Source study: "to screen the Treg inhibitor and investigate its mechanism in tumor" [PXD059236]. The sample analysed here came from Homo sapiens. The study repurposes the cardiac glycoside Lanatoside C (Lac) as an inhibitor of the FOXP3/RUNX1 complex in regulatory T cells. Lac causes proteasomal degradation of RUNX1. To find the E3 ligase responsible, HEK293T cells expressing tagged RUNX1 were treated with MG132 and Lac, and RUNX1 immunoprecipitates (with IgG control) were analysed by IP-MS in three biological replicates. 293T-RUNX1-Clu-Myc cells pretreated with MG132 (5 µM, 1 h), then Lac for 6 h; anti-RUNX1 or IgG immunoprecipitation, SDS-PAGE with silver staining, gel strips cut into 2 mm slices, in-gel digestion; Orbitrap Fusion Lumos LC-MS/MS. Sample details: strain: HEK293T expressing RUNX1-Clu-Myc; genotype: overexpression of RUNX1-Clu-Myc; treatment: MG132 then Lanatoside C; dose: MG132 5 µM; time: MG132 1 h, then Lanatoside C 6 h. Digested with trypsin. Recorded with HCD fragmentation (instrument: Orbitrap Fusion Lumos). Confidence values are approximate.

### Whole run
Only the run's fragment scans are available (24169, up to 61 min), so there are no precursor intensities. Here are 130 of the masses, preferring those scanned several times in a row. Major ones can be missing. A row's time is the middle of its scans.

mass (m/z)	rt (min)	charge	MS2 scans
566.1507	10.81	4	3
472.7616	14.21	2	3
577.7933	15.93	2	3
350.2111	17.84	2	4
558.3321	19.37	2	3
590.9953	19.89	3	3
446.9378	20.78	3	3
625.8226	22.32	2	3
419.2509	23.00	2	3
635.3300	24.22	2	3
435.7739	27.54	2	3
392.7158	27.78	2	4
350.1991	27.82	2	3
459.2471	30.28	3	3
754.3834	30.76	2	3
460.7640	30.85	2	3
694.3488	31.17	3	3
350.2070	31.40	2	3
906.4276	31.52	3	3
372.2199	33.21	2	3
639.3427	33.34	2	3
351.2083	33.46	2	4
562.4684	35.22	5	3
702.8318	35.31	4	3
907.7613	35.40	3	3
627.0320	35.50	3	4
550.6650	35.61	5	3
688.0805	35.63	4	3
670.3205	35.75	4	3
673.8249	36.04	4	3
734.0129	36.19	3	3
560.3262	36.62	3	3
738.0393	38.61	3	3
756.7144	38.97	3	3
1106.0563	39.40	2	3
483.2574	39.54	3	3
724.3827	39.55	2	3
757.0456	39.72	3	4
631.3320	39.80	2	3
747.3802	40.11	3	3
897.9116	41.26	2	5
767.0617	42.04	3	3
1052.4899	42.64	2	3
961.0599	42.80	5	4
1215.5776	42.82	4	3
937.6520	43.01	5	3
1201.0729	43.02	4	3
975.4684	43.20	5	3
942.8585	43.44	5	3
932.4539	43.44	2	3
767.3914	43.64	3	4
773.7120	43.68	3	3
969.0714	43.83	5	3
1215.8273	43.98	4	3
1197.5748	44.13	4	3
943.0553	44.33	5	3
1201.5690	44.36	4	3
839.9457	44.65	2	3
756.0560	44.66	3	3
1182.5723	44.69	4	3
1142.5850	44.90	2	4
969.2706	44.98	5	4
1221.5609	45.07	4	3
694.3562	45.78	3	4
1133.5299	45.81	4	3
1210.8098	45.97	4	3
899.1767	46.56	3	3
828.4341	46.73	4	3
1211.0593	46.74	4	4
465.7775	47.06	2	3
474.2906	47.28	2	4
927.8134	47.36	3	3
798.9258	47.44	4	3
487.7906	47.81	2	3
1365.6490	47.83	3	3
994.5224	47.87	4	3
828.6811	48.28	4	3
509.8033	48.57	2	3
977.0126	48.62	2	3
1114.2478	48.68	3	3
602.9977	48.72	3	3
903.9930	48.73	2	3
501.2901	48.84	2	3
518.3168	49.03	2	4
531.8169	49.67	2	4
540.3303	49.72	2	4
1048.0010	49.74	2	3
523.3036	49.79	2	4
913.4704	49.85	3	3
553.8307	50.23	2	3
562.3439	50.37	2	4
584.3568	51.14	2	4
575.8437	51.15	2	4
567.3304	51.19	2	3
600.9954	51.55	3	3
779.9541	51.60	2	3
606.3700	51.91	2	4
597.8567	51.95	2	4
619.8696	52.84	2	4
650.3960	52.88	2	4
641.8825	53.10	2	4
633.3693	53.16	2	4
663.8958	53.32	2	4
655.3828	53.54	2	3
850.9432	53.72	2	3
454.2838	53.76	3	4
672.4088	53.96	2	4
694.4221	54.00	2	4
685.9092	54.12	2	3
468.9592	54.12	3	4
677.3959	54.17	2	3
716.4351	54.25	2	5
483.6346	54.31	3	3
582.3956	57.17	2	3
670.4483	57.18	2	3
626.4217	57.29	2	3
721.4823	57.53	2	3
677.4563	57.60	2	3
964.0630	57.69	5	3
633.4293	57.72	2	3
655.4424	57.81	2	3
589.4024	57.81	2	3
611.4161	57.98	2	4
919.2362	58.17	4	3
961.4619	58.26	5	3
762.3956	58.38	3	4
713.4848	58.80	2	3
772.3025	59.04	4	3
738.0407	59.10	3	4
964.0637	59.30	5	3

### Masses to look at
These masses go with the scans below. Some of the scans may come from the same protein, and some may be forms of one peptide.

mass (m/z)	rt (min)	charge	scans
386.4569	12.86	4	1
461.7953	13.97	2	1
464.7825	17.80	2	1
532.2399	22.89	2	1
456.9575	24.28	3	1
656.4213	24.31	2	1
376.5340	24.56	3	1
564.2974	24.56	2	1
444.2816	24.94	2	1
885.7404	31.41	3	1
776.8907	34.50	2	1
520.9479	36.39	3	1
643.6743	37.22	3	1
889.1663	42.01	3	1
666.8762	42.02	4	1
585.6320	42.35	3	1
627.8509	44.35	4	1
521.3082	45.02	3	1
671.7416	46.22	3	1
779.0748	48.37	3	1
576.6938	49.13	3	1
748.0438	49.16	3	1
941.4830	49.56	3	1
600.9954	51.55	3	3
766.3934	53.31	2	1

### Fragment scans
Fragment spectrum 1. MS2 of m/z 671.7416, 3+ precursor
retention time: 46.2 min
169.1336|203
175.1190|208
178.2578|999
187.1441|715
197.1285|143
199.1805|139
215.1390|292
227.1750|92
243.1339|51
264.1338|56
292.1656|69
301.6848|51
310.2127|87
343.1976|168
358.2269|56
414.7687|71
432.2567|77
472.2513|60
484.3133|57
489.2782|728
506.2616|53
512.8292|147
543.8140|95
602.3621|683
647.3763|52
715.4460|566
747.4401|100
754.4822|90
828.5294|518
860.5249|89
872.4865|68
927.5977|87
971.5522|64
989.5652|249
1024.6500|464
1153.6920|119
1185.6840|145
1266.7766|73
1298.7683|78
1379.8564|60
Interpretation: TLQYKLLEPVLLLGKER
ID confidence: 0.99
Close rivals: nothing close
Protein: Small ribosomal subunit protein uS9 (RPS16, P62249)
Peak assignments:
mz,ion
175.1190,y1
432.2567,y3
489.2782,y4
602.3621,y5
301.6848,y5^2+
715.4460,y6
358.2269,y6^2+
828.5294,y7
414.7687,y7^2+
927.5977,y8
1024.6500,y9
512.8292,y9^2+
1153.6920,y10
1266.7766,y11
1379.8564,y12
754.4822,y13^2+
215.1390,b2
343.1976,b3
506.2616,b4
747.4401,b6
860.5249,b7
989.5652,b8
543.8140,b9^2+
1185.6840,b10
1298.7683,b11
472.2513,y4-17
197.1285,b2-18
971.5522,b8-18
187.1441,a2
199.1805,int LL-28
227.1750,int LL
243.1339,int LE
292.1656,int YK
310.2127,int PVL
484.3133,int KLLE

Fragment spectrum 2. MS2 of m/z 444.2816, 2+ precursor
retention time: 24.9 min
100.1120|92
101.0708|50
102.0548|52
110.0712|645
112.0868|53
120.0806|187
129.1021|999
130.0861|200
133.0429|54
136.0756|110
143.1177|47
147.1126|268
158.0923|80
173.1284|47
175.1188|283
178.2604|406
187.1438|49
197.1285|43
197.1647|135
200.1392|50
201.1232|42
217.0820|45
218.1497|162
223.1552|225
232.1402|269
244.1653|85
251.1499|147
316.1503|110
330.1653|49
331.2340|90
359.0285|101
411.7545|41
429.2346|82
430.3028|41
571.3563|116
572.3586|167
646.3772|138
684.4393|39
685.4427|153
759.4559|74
Interpretation: KITDVLAK
ID confidence: 0.99
Close rivals: nothing close
Protein: Protein CMSS1 (CMSS1, Q9BQ75)
Peak assignments:
mz,ion
147.1126,y1
218.1497,y2
331.2340,y3
430.3028,y4
646.3772,y6
759.4559,y7
129.1021,y1-18
130.0861,y1-17
200.1392,y2-18
201.1232,y2-17

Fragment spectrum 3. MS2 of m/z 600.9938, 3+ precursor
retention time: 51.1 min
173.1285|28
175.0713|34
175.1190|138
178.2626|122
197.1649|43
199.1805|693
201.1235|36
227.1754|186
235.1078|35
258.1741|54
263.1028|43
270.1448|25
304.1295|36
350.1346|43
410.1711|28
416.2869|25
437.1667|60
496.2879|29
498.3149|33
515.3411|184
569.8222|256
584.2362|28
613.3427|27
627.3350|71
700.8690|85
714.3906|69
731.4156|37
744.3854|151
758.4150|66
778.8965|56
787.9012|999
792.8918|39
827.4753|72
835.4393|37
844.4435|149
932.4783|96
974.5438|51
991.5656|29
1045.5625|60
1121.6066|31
Interpretation: LLSSFDFFLTDARIR
ID confidence: 0.99
Close rivals: nothing close
Protein: Ribosomal L1 domain-containing protein 1 (RSL1D1, O76021)
Peak assignments:
mz,ion
175.1190,y1
515.3411,y4
258.1741,y4^2+
731.4156,y6
991.5656,y8
496.2879,y8^2+
569.8222,y9^2+
627.3350,y10^2+
700.8690,y11^2+
744.3854,y12^2+
787.9012,y13^2+
844.4435,y14^2+
227.1754,b2
498.3149,y4-17
613.3427,y5-17
714.3906,y6-17
827.4753,y7-17
974.5438,y8-17
1121.6066,y9-17
778.8965,y13-18^2+
835.4393,y14-18^2+
199.1805,a2
173.1285,int LS-28
175.0713,int SS
201.1235,int LS
235.1078,int SF
263.1028,int FD
350.1346,int SFD
410.1711,int FDF
437.1667,int SSFD

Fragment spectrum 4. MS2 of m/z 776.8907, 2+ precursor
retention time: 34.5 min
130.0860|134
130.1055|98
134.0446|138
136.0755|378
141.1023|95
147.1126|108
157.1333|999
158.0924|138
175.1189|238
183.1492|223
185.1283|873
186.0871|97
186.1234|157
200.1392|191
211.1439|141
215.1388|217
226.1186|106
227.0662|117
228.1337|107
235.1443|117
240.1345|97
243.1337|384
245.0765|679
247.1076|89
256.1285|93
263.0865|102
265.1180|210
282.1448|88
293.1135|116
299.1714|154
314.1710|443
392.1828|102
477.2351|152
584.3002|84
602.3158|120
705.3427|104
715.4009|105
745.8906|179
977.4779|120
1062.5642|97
Interpretation: ALEYVEAKSSVLED
ID confidence: 0.99
Close rivals: nothing close
Protein: Protein RRP5 homolog (PDCD11, Q14690)
Peak assignments:
mz,ion
134.0446,y1
263.0865,y2
977.4779,y9
185.1283,b2
314.1710,b3
477.2351,b4
705.3427,b6
245.0765,y2-18
157.1333,a2
200.1392,int AK
215.1388,int LE-28
243.1337,int LE
265.1180,int EY-28
293.1135,int EY
392.1828,int EYV
136.0755,Imm-Y

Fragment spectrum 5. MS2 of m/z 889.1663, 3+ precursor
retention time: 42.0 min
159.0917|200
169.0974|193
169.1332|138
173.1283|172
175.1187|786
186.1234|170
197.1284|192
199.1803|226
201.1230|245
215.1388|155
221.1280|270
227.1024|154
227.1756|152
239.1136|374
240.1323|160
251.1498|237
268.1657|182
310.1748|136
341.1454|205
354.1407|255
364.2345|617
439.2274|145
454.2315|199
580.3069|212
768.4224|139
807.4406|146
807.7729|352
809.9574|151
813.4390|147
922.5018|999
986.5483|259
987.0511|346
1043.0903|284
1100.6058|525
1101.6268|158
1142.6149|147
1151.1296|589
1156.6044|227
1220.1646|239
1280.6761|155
Interpretation: IIHTDIKPENILLSVNEQYIRR via the M+1 peak
ID confidence: 0.90
Close rivals: nothing close
Protein: SRSF protein kinase 1 (SRPK1, Q96SB4)
Peak assignments:
mz,ion
175.1187,y1
922.5018,y15^2+
986.5483,y16^2+
1043.0903,y17^2+
1100.6058,y18^2+
1151.1296,y19^2+
813.4390,y20^3+
227.1756,b2
364.2345,b3
580.3069,b5
1142.6149,y19-17^2+
199.1803,a2
173.1283,int LS-28
201.1230,int LS
227.1024,int PE
239.1136,int HT
251.1498,int IH
341.1454,int PEN
354.1407,int HTD
454.2315,int PENI
987.0511,y16^2+ 13C

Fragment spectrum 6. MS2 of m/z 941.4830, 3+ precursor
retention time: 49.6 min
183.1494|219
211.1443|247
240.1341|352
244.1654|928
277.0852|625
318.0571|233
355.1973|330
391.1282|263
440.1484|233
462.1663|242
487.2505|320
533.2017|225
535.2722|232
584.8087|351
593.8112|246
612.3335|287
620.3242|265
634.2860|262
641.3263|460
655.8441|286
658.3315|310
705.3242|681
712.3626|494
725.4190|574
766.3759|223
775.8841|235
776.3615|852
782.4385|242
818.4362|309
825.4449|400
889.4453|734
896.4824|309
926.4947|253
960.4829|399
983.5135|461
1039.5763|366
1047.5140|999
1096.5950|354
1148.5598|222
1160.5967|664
Interpretation: SGEKPLLGGSLM(+15.99)EYAILSAIAAM(+15.99)NEPK
ID confidence: 0.99
Close rivals: nothing close
Protein: Heterochromatin protein 1-binding protein 3 (HP1BP3, Q5SSJ5)
Peak assignments:
mz,ion
244.1654,y2
487.2505,y4
634.2860,y5
705.3242,y6
776.3615,y7
889.4453,y8
960.4829,y9
1047.5140,y10
1160.5967,y11
612.3335,b6
725.4190,b7
782.4385,b8
926.4947,b10
1039.5763,b11
593.8112,b12^2+
658.3315,b13^2+
355.1973,y3-18
641.3263,y6-64
712.3626,y7-64
825.4449,y8-64
896.4824,y9-64
983.5135,y10-64
1096.5950,y11-64
584.8087,b12-18^2+
766.3759,b15-18^2+
183.1494,int PL-28
211.1443,int PL
277.0852,int M(+15.99)E
391.1282,int M(+15.99)NE
440.1484,int M(+15.99)EY
462.1663,int AM(+15.99)NE

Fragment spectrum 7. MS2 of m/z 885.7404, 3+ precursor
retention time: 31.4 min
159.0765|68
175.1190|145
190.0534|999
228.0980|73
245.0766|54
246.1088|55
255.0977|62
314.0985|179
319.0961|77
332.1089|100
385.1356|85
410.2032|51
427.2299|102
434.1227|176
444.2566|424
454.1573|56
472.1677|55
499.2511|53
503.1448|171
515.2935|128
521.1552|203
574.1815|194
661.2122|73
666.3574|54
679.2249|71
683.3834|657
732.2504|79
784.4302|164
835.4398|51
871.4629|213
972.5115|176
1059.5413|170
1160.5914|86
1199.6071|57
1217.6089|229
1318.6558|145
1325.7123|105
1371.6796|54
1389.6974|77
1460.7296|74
Interpretation: (+42.01)-M(+15.99)EDSASASLSSAAATGTSTSTPAAPTAR
ID confidence: 0.99
Close rivals: nothing close
Protein: Ribosomal L1 domain-containing protein 1 (RSL1D1, O76021)
Peak assignments:
mz,ion
175.1190,y1
444.2566,y4
515.2935,y5
683.3834,y7
784.4302,y8
871.4629,y9
972.5115,y10
1059.5413,y11
1160.5914,y12
1217.6089,y13
1318.6558,y14
1389.6974,y15
1460.7296,y16
190.0534,b1
319.0961,b2
434.1227,b3
521.1552,b4
679.2249,b6
427.2299,y4-17
666.3574,y7-17
1199.6071,y13-18
1371.6796,y15-18
255.0977,b2-64
503.1448,b4-18
574.1815,b5-18
661.2122,b6-18
732.2504,b7-18
159.0765,int SA
228.0980,int SAS-18
245.0766,int ED
246.1088,int SAS
314.0985,int EDS-18
332.1089,int EDS

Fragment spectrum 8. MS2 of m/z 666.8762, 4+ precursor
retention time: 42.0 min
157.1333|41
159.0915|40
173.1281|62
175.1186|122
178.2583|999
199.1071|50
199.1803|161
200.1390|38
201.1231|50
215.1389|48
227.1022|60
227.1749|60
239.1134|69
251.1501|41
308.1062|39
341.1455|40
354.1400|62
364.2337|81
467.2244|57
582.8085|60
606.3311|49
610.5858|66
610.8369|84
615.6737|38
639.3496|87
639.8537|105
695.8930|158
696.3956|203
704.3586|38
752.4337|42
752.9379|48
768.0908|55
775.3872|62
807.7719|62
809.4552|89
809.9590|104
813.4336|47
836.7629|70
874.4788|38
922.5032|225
Interpretation: IIHTDIKPENILLSVNEQYIRR
ID confidence: 0.90
Close rivals: nothing close
Protein: SRSF protein kinase 1 (SRPK1, Q96SB4)
Peak assignments:
mz,ion
175.1186,y1
582.8085,y9^2+
639.3496,y10^2+
695.8930,y11^2+
752.4337,y12^2+
809.4552,y13^2+
922.5032,y15^2+
813.4336,y20^3+
227.1749,b2
364.2337,b3
199.1803,a2
341.1455,int PEN
354.1400,int HTD
467.2244,int IHTD
639.8537,y10^2+ 13C
696.3956,y11^2+ 13C
752.9379,y12^2+ 13C
809.9590,y13^2+ 13C

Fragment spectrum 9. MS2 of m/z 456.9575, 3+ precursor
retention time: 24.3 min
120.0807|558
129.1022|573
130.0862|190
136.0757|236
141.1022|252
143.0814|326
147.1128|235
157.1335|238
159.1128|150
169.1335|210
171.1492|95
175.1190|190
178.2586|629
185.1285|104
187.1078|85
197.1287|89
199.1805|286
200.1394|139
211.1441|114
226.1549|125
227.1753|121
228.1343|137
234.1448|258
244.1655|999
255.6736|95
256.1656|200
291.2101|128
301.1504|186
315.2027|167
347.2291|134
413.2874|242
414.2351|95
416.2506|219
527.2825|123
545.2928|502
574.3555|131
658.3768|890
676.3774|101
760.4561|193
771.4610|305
Interpretation: KK(+57.02)VPVSVNLLSK
ID confidence: 0.30
Close rivals: K(+57.02)KVPVSVNLLSK (prob. 0.10)
Protein: Ribosomal L1 domain-containing protein 1 (RSL1D1, O76021), if the peptide is right
Peak assignments under the best match:
mz,ion
147.1128,y1
234.1448,y2
347.2291,y3
574.3555,y5
760.4561,y7
413.2874,b3
255.6736,b4^2+
129.1022,y1-18
130.0862,y1-17

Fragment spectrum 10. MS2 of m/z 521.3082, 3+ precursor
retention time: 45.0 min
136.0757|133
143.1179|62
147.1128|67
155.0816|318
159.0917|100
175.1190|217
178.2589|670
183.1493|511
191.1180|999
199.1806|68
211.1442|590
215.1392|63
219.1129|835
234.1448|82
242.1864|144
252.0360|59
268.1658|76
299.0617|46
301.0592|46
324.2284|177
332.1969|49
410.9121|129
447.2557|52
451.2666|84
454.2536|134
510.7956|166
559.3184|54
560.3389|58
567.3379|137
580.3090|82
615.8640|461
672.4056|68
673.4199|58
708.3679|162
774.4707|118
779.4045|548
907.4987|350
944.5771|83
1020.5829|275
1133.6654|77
Interpretation: AFLPLLKAQEYIR
ID confidence: 0.99
Close rivals: nothing close
Protein: Protein RRP5 homolog (PDCD11, Q14690)
Peak assignments:
mz,ion
175.1190,y1
451.2666,y3
580.3090,y4
708.3679,y5
779.4045,y6
907.4987,y7
454.2536,y7^2+
1020.5829,y8
510.7956,y8^2+
1133.6654,y9
567.3379,y9^2+
615.8640,y10^2+
410.9121,y10^3+
672.4056,y11^2+
219.1129,b2
332.1969,b3
191.1180,a2
183.1493,int LP-28
211.1442,int LP
242.1864,int LK
324.2284,int LPL
136.0757,Imm-Y

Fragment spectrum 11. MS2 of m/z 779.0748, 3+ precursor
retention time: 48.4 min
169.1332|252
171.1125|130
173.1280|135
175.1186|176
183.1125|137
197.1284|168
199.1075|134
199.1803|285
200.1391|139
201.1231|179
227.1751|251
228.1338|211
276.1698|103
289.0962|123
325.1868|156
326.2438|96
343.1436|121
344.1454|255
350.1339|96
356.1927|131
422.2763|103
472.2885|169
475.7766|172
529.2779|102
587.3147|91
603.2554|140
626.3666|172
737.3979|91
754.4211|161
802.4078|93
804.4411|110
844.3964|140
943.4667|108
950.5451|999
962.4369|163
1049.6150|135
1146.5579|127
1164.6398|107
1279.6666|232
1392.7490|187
Interpretation: LSC(+57.02)QNLGAVLDDVPVQGFFKK
ID confidence: 0.99
Close rivals: nothing close
Protein: Protein RRP5 homolog (PDCD11, Q14690)
Peak assignments:
mz,ion
422.2763,y3
626.3666,y5
754.4211,y6
950.5451,y8
475.7766,y8^2+
1049.6150,y9
1164.6398,y10
1279.6666,y11
1392.7490,y12
201.1231,b2
603.2554,b5
844.3964,b8
943.4667,b9
737.3979,y6-17
183.1125,b2-18
343.1436,b3-18
173.1280,a2
169.1332,int VP-28
171.1125,int LG
197.1284,int VP
200.1391,int NL-28
228.1338,int NL
276.1698,int FK
289.0962,int C(+57.02)Q
325.1868,int PVQ
344.1454,int LDD
356.1927,int QNL
529.2779,int PVQGF

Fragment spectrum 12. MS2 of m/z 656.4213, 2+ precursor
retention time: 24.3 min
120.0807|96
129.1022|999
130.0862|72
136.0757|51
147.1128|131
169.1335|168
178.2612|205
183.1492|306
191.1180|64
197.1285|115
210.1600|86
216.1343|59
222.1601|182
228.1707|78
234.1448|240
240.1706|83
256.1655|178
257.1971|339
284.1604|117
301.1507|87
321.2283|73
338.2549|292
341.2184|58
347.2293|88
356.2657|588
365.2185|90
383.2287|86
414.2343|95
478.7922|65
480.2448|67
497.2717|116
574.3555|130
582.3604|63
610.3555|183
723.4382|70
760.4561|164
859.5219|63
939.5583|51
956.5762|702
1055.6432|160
Interpretation: KKVPVSVNLLSK
ID confidence: 0.99
Close rivals: nothing close
Protein: Ribosomal L1 domain-containing protein 1 (RSL1D1, O76021)
Peak assignments:
mz,ion
147.1128,y1
234.1448,y2
347.2293,y3
574.3555,y5
760.4561,y7
859.5219,y8
956.5762,y9
478.7922,y9^2+
1055.6432,y10
257.1971,b2
356.2657,b3
129.1022,y1-18
130.0862,y1-17
216.1343,y2-18
939.5583,y9-17
240.1706,b2-17
338.2549,b3-18
169.1335,int VP-28
197.1285,int VP
228.1707,int KV
284.1604,int PVS
301.1507,int SVN
341.2184,int NLL
383.2287,int VPVS
414.2343,int SVNL
497.2717,int PVSVN
610.3555,int PVSVNL

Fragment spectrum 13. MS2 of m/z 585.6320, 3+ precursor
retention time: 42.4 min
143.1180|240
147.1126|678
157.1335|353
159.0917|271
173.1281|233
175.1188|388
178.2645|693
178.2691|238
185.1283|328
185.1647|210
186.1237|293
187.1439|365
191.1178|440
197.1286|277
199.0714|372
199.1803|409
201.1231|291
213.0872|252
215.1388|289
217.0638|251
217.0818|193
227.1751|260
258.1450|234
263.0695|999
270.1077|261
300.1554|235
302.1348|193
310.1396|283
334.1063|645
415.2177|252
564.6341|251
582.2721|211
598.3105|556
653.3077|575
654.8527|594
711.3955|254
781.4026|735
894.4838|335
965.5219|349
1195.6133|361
Interpretation: M(+15.99)DAILTEAIKAC(+57.02)FQK
ID confidence: 0.99
Close rivals: nothing close
Protein: Heterochromatin protein 1-binding protein 3 (HP1BP3, Q5SSJ5)
Peak assignments:
mz,ion
147.1126,y1
582.2721,y4
653.3077,y5
781.4026,y6
894.4838,y7
965.5219,y8
1195.6133,y10
598.3105,y10^2+
654.8527,y11^2+
711.3955,y12^2+
263.0695,b2
334.1063,b3
258.1450,y2-17
199.0714,b2-64
270.1077,b3-64
157.1335,int AI-28
185.1283,int AI
187.1439,int LT-28
197.1286,int LT-18
199.1803,int IL-28
215.1388,int LT
227.1751,int IL
300.1554,int DAI
302.1348,int TEA
415.2177,int LTEA

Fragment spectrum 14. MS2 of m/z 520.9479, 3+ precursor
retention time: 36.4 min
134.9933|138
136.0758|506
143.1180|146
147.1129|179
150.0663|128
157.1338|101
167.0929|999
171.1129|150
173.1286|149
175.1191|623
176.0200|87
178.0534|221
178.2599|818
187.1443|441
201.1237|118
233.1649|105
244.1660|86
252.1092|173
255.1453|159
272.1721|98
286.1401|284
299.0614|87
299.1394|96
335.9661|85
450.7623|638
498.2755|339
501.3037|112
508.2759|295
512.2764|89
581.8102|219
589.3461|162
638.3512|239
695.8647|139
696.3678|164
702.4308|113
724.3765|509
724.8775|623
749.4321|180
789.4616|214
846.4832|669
Interpretation: IGDLFN(+0.98)GRYHVIR
ID confidence: 0.98
Close rivals: nothing close
Protein: SRSF protein kinase 1 (SRPK1, Q96SB4) (or a close relative)
Peak assignments:
mz,ion
175.1191,y1
450.7623,y7^2+
508.2759,y8^2+
581.8102,y9^2+
638.3512,y10^2+
695.8647,y11^2+
724.3765,y12^2+
171.1129,b2
286.1401,b3
143.1180,a2
136.0758,Imm-Y
696.3678,y11^2+ 13C
724.8775,y12^2+ 13C

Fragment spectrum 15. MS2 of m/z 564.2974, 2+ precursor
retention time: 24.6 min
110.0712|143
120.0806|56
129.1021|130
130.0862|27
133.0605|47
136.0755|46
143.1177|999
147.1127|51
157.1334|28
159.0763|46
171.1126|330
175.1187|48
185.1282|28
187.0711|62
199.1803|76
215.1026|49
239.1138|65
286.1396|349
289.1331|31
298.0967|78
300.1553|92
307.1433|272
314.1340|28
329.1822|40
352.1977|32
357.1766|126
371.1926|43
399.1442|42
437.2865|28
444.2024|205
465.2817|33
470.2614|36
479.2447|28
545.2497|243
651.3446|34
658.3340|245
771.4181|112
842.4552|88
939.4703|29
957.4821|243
Interpretation: AVDALLTHC(+57.02)K
ID confidence: 0.99
Close rivals: nothing close
Protein: Ribosomal L1 domain-containing protein 1 (RSL1D1, O76021)
Peak assignments:
mz,ion
147.1127,y1
307.1433,y2
444.2024,y3
545.2497,y4
658.3340,y5
771.4181,y6
842.4552,y7
957.4821,y8
479.2447,y8^2+
171.1126,b2
286.1396,b3
357.1766,b4
470.2614,b5
129.1021,y1-18
130.0862,y1-17
289.1331,y2-18
939.4703,y8-18
143.1177,a2
329.1822,a4
157.1334,int AL-28
159.0763,int DA-28
185.1282,int AL
187.0711,int DA
215.1026,int VD
239.1138,int TH
298.0967,int HC(+57.02)
300.1553,int DAL
352.1977,int LTH
399.1442,int THC(+57.02)
465.2817,int LLTH
110.0712,Imm-H

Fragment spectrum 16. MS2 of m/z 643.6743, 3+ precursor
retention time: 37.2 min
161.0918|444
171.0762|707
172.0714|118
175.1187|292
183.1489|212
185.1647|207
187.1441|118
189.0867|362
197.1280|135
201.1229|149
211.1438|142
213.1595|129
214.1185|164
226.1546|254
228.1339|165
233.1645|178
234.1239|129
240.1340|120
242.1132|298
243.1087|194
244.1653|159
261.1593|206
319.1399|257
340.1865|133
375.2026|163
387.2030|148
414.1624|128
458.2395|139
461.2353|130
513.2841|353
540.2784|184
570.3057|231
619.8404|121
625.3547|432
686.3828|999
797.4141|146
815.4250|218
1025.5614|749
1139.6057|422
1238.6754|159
Interpretation: STAGNFLVNPLEPKNAEK
ID confidence: 0.90
Close rivals: nothing close
Protein: SRSF protein kinase 1 (SRPK1, Q96SB4)
Peak assignments:
mz,ion
461.2353,y4
686.3828,y6
815.4250,y7
1025.5614,y9
513.2841,y9^2+
1139.6057,y10
570.3057,y10^2+
1238.6754,y11
619.8404,y11^2+
189.0867,b2
797.4141,y7-18
171.0762,b2-18
242.1132,b3-18
414.1624,b5-17
161.0918,a2
172.0714,int GN
183.1489,int PL-28
185.1647,int LV-28
211.1438,int PL
213.1595,int LV
214.1185,int VN
226.1546,int PK
233.1645,int FL-28
243.1087,int AGN
261.1593,int FL
319.1399,int GNF
340.1865,int PLE
375.2026,int NFL
540.2784,int PKNAE

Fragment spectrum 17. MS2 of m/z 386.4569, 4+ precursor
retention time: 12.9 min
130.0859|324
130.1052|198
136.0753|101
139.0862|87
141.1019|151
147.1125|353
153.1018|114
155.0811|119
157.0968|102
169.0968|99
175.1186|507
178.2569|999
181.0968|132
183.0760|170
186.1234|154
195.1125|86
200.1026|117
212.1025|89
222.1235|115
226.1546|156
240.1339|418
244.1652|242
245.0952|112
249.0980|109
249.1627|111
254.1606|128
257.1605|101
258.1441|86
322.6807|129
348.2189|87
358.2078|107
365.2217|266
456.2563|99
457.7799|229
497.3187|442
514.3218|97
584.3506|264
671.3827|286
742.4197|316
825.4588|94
Interpretation: AQKQTPM(+15.99)ASSPRPK
ID confidence: 0.99
Close rivals: nothing close
Protein: Heterochromatin protein 1-binding protein 3 (HP1BP3, Q5SSJ5)
Peak assignments:
mz,ion
147.1125,y1
244.1652,y2
497.3187,y4
249.1627,y4^2+
584.3506,y5
671.3827,y6
742.4197,y7
200.1026,b2
456.2563,b4
130.0859,y1-17
226.1546,y2-18
825.4588,y8-64
183.0760,b2-17
358.2078,int KQT

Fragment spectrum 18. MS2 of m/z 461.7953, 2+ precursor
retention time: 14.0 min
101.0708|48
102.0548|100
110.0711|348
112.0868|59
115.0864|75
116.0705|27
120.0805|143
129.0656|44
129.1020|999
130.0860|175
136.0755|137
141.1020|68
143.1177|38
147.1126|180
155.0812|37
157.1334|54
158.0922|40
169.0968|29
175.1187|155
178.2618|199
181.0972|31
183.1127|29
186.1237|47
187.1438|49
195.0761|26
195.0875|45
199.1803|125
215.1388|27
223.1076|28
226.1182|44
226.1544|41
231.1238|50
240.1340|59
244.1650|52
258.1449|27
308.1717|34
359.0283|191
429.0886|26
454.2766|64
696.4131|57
Interpretation: LLNKHGIK
ID confidence: 0.65
Close rivals: nothing close
Protein: Ribosomal L1 domain-containing protein 1 (RSL1D1, O76021), if the peptide is right
Peak assignments:
mz,ion
147.1126,y1
454.2766,y4
696.4131,y6
129.1020,y1-18
130.0860,y1-17
226.1544,b4-18^2+
199.1803,a2
308.1717,int HGI
110.0711,Imm-H

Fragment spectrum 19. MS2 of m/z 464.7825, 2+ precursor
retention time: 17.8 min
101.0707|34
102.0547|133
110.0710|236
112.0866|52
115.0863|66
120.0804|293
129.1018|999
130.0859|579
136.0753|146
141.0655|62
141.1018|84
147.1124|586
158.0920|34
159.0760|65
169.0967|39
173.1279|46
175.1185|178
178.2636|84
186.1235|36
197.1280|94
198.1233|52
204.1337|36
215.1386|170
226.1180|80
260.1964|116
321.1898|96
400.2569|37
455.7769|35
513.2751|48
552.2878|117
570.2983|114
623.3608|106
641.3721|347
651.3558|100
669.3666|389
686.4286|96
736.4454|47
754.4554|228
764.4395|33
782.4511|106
Interpretation: ELNRGVIK
ID confidence: 0.99
Close rivals: nothing close
Protein: Heterochromatin protein 1-binding protein 3 (HP1BP3, Q5SSJ5)
Peak assignments:
mz,ion
147.1124,y1
260.1964,y2
686.4286,y6
400.2569,y7^2+
513.2751,b4
570.2983,b5
669.3666,b6
782.4511,b7
129.1018,y1-18
130.0859,y1-17
552.2878,b5-18
651.3558,b6-18
764.4395,b7-18
102.0547,a1
215.1386,a2
641.3721,a6
754.4554,a7
455.7769,prec-18^2+
112.0866,Imm-R-17

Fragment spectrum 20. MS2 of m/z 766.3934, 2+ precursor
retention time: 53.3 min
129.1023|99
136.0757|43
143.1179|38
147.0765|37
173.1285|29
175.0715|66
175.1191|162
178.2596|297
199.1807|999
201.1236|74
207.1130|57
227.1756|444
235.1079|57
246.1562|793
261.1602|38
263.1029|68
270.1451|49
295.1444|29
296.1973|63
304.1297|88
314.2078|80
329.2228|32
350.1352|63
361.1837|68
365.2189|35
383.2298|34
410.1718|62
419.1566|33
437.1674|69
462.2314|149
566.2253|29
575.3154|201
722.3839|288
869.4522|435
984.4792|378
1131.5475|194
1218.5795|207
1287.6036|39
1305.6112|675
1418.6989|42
Relative to scan 3, the neutral mass is about 269.19 Da lighter. The peaks in common include scan 3's b2 and y1. Moved by the same mass: that scan's y4 to 246.1562 (y2 here), y6 to 462.2314 (y4 here), y8 to 722.3839 (y6 here).
Interpretation: LLSSFDFFLTDAR
ID confidence: 0.99
Close rivals: nothing close
Protein: Ribosomal L1 domain-containing protein 1 (RSL1D1, O76021)
Peak assignments:
mz,ion
175.1191,y1
246.1562,y2
361.1837,y3
462.2314,y4
575.3154,y5
722.3839,y6
869.4522,y7
984.4792,y8
1131.5475,y9
1218.5795,y10
1305.6112,y11
1418.6989,y12
227.1756,b2
314.2078,b3
1287.6036,y11-18
296.1973,b3-18
383.2298,b4-18
199.1807,a2
147.0765,int SS-28
173.1285,int LS-28
175.0715,int SS
201.1236,int LS
207.1130,int SF-28
235.1079,int SF
261.1602,int FL
263.1029,int FD
295.1444,int FF
350.1352,int SFD
410.1718,int FDF
437.1674,int SSFD

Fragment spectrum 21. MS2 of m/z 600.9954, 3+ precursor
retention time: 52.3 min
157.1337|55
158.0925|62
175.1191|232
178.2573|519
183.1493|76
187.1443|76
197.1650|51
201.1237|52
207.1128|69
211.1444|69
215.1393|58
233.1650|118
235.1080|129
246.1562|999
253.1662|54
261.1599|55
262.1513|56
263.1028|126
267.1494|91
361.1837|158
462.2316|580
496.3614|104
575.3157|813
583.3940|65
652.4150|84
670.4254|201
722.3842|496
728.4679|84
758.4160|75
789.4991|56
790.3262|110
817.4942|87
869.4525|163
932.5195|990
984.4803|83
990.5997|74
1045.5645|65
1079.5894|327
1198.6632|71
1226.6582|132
Against scan 20, this peptide measures about 269.19 Da heavier. The peaks in common include scan 20's y1, y2, y3, y4, y5, y6, y7 and y8. Moved by the same mass: scan 20's b2 to 496.3614 (b4 here), b3 to 583.3940 (b5 here).
Interpretation: LRLLSSFDFFLTDAR
ID confidence: 0.99
Close rivals: nothing close
Protein: Ribosomal L1 domain-containing protein 1 (RSL1D1, O76021)
Peak assignments:
mz,ion
175.1191,y1
246.1562,y2
361.1837,y3
462.2316,y4
575.3157,y5
722.3842,y6
869.4525,y7
984.4803,y8
496.3614,b4
583.3940,b5
670.4254,b6
817.4942,b7
932.5195,b8
1079.5894,b9
1226.6582,b10
158.0925,y1-17
253.1662,b2-17
652.4150,b6-18
789.4991,a7
1198.6632,a10
187.1443,int LT-28
201.1237,int LS
207.1128,int SF-28
215.1393,int LT
233.1650,int FL-28
235.1080,int SF
261.1599,int FL
263.1028,int FD

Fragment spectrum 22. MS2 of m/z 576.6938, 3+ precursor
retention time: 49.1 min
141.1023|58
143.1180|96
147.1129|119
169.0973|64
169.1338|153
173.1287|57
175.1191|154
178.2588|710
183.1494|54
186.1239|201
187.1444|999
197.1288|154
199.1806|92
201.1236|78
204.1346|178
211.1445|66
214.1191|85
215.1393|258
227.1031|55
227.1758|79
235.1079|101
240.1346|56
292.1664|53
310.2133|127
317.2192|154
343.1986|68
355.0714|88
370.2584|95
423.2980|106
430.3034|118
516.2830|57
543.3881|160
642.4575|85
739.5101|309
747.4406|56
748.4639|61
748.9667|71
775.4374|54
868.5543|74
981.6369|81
Relative to scan 1, the neutral mass is about 285.14 Da lighter. Recurring here: scan 1's b2, b3 and b6. Shifted by that mass: that scan's y3 to 147.1129 (y1 here), y4 to 204.1346 (y2 here), y5 to 317.2192 (y3 here), y6 to 430.3034 (y4 here), y7 to 543.3881 (y5 here).
Interpretation: TLQYKLLEPVLLLGK
ID confidence: 0.99
Close rivals: nothing close
Protein: Small ribosomal subunit protein uS9 (RPS16, P62249)
Peak assignments:
mz,ion
147.1129,y1
204.1346,y2
317.2192,y3
430.3034,y4
543.3881,y5
642.4575,y6
739.5101,y7
370.2584,y7^2+
868.5543,y8
981.6369,y9
215.1393,b2
343.1986,b3
747.4406,b6
186.1239,y2-18
748.4639,y13-18^2+
748.9667,y13-17^2+
197.1288,b2-18
187.1444,a2
199.1806,int LL-28
227.1031,int EP
227.1758,int LL
292.1664,int YK
310.2133,int PVL
423.2980,int PVLL

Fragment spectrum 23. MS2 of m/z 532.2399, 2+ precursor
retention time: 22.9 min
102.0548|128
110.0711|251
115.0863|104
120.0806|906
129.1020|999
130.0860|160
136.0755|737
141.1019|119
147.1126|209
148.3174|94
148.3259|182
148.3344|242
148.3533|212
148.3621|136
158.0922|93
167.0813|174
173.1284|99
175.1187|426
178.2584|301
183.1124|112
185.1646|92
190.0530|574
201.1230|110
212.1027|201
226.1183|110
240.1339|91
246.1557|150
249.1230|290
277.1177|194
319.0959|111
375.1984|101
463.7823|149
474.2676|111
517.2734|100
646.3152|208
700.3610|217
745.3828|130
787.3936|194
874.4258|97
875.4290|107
Interpretation: (+42.01)-M(+15.99)EVEAAEAR
ID confidence: 0.99
Close rivals: nothing close
Protein: Zinc finger protein 668 (ZNF668, Q96K58)
Peak assignments:
mz,ion
175.1187,y1
246.1557,y2
375.1984,y3
517.2734,y5
646.3152,y6
745.3828,y7
874.4258,y8
190.0530,b1
319.0959,b2
158.0922,y1-17
102.0548,Imm-E
875.4290,y8 13C

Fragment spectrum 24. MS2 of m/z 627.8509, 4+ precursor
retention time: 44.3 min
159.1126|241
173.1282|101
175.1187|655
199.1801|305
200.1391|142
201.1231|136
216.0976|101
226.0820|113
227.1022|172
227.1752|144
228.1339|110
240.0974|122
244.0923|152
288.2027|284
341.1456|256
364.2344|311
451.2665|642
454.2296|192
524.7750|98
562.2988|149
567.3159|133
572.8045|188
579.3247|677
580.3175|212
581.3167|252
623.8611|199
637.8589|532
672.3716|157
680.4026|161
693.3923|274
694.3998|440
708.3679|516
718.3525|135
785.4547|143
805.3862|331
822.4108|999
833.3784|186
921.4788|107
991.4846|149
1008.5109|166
Against scan 8, the neutral mass is about 156.10 Da lighter. The peaks in common include that scan's b2, b3 and y1.
Interpretation: IIHTDIKPENILLSVNEQYIR
ID confidence: 0.99
Close rivals: nothing close
Protein: SRSF protein kinase 1 (SRPK1, Q96SB4)
Peak assignments:
mz,ion
175.1187,y1
288.2027,y2
451.2665,y3
579.3247,y4
708.3679,y5
822.4108,y6
921.4788,y7
1008.5109,y8
227.1752,b2
364.2344,b3
693.3923,b6
581.3167,b10^2+
637.8589,b11^2+
694.3998,b12^2+
805.3862,y6-17
991.4846,y8-17
562.2988,b5-18
572.8045,b10-17^2+
785.4547,b14-18^2+
199.1801,a2
173.1282,int LS-28
200.1391,int NI-28
201.1231,int LS
216.0976,int EN-28
226.0820,int EN-18
227.1022,int PE
228.1339,int NI
244.0923,int EN
341.1456,int PEN
454.2296,int PENI
567.3159,int PENIL
680.4026,int PENILL

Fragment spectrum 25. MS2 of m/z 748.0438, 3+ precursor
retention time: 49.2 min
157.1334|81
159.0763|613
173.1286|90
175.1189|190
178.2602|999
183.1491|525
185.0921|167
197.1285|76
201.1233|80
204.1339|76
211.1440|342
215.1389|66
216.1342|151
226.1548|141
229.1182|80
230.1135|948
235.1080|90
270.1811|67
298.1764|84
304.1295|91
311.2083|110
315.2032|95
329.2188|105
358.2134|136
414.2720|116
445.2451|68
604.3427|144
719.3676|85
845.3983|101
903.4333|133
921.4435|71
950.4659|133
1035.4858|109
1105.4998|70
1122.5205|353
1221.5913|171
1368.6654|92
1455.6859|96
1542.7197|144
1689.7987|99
Interpretation: SAALPIFSSFVSNW(+15.99)DEATKR
ID confidence: 0.90
Close rivals: nothing close
Protein: Ribosomal L1 domain-containing protein 1 (RSL1D1, O76021)
Peak assignments:
mz,ion
175.1189,y1
604.3427,y5
719.3676,y6
921.4435,y7
1035.4858,y8
1122.5205,y9
1221.5913,y10
1368.6654,y11
1455.6859,y12
1542.7197,y13
1689.7987,y14
845.3983,y14^2+
950.4659,y16^2+
159.0763,b2
230.1135,b3
903.4333,y7-18
1105.4998,y9-17
183.1491,int LP-28
211.1440,int LP
235.1080,int FS
358.2134,int PIF
445.2451,int PIFS

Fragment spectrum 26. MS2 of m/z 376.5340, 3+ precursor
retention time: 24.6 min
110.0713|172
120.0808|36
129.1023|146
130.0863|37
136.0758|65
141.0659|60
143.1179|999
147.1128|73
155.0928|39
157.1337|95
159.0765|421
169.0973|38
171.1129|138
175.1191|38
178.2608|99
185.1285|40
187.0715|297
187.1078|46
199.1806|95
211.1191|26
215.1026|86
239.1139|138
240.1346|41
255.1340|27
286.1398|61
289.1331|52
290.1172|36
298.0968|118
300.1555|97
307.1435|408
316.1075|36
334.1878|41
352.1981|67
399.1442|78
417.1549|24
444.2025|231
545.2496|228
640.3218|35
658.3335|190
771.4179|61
Same neutral mass as scan 15, in a different charge state and at about the same time. Shared peaks include scan 15's b2, b3, y1, y2, y3, y4, y5 and y6.
Interpretation: AVDALLTHC(+57.02)K
ID confidence: 0.99
Close rivals: nothing close
Protein: Ribosomal L1 domain-containing protein 1 (RSL1D1, O76021)
Peak assignments:
mz,ion
147.1128,y1
307.1435,y2
444.2025,y3
545.2496,y4
658.3335,y5
771.4179,y6
171.1129,b2
286.1398,b3
129.1023,y1-18
130.0863,y1-17
289.1331,y2-18
290.1172,y2-17
640.3218,y5-18
143.1179,a2
157.1337,int AL-28
159.0765,int DA-28
185.1285,int AL
187.0715,int DA
187.1078,int VD-28
211.1191,int TH-28
215.1026,int VD
239.1139,int TH
298.0968,int HC(+57.02)
300.1555,int DAL
334.1878,int LTH-18
352.1981,int LTH
399.1442,int THC(+57.02)
110.0713,Imm-H

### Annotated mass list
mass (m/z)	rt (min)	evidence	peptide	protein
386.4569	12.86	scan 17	AQKQTPM(+15.99)ASSPRPK	HP1BP3
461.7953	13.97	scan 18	LLNKHGIK (uncertain)	RSL1D1, if the peptide is right
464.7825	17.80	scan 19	ELNRGVIK	HP1BP3
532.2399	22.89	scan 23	(+42.01)-M(+15.99)EVEAAEAR	ZNF668
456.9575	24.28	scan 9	KK(+57.02)VPVSVNLLSK (only a guess)	RSL1D1, if the peptide is right
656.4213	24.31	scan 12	KKVPVSVNLLSK	RSL1D1
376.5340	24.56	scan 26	AVDALLTHC(+57.02)K	RSL1D1
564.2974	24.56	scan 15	AVDALLTHC(+57.02)K	RSL1D1
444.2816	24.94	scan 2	KITDVLAK	CMSS1
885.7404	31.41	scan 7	(+42.01)-M(+15.99)EDSASASLSSAAATGTSTSTPAAPTAR	RSL1D1
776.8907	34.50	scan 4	ALEYVEAKSSVLED	PDCD11
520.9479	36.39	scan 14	IGDLFN(+0.98)GRYHVIR	SRPK1 (or a close relative)
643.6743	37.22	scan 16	STAGNFLVNPLEPKNAEK	SRPK1
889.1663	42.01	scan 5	IIHTDIKPENILLSVNEQYIRR via the M+1 peak	SRPK1
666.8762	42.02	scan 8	IIHTDIKPENILLSVNEQYIRR	SRPK1
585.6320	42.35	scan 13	M(+15.99)DAILTEAIKAC(+57.02)FQK	HP1BP3
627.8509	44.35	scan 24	IIHTDIKPENILLSVNEQYIR	SRPK1
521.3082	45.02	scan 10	AFLPLLKAQEYIR	PDCD11
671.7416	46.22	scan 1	TLQYKLLEPVLLLGKER	RPS16
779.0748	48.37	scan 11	LSC(+57.02)QNLGAVLDDVPVQGFFKK	PDCD11
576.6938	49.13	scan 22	TLQYKLLEPVLLLGK	RPS16
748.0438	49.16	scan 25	SAALPIFSSFVSNW(+15.99)DEATKR	RSL1D1
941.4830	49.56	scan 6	SGEKPLLGGSLM(+15.99)EYAILSAIAAM(+15.99)NEPK	HP1BP3
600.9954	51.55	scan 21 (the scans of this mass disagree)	LRLLSSFDFFLTDAR	RSL1D1
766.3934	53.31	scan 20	LLSSFDFFLTDAR	RSL1D1

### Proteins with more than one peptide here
- Scans 1 and 22: 2 peptides of Small ribosomal subunit protein uS9 (RPS16, P62249). These scans cover residues 46-62 of its 146 residues.
- Scans 3, 7, 12, 15, 20, 21, 25 and 26: 7 peptides of Ribosomal L1 domain-containing protein 1 (RSL1D1, O76021). These scans cover residues 1-28, 39-48, 146-162, 177-188 and 258-277 of its 490 residues. Scans 9 and 18 may belong here too.
- Scans 4, 10 and 11: 3 peptides of Protein RRP5 homolog (PDCD11, Q14690). These scans cover residues 213-225, 359-379 and 1858-1871 of its 1871 residues.
- Scans 5, 8, 14, 16 and 24: 4 peptides of SRSF protein kinase 1 (SRPK1, Q96SB4). These scans cover residues 72-84, 209-230 and 473-490 of its 655 residues. 1 of the peptides could also come from a close relative.
- Scans 6, 13, 17 and 19: 4 peptides of Heterochromatin protein 1-binding protein 3 (HP1BP3, Q5SSJ5). These scans cover residues 147-175, 210-217 and 331-357 of its 553 residues.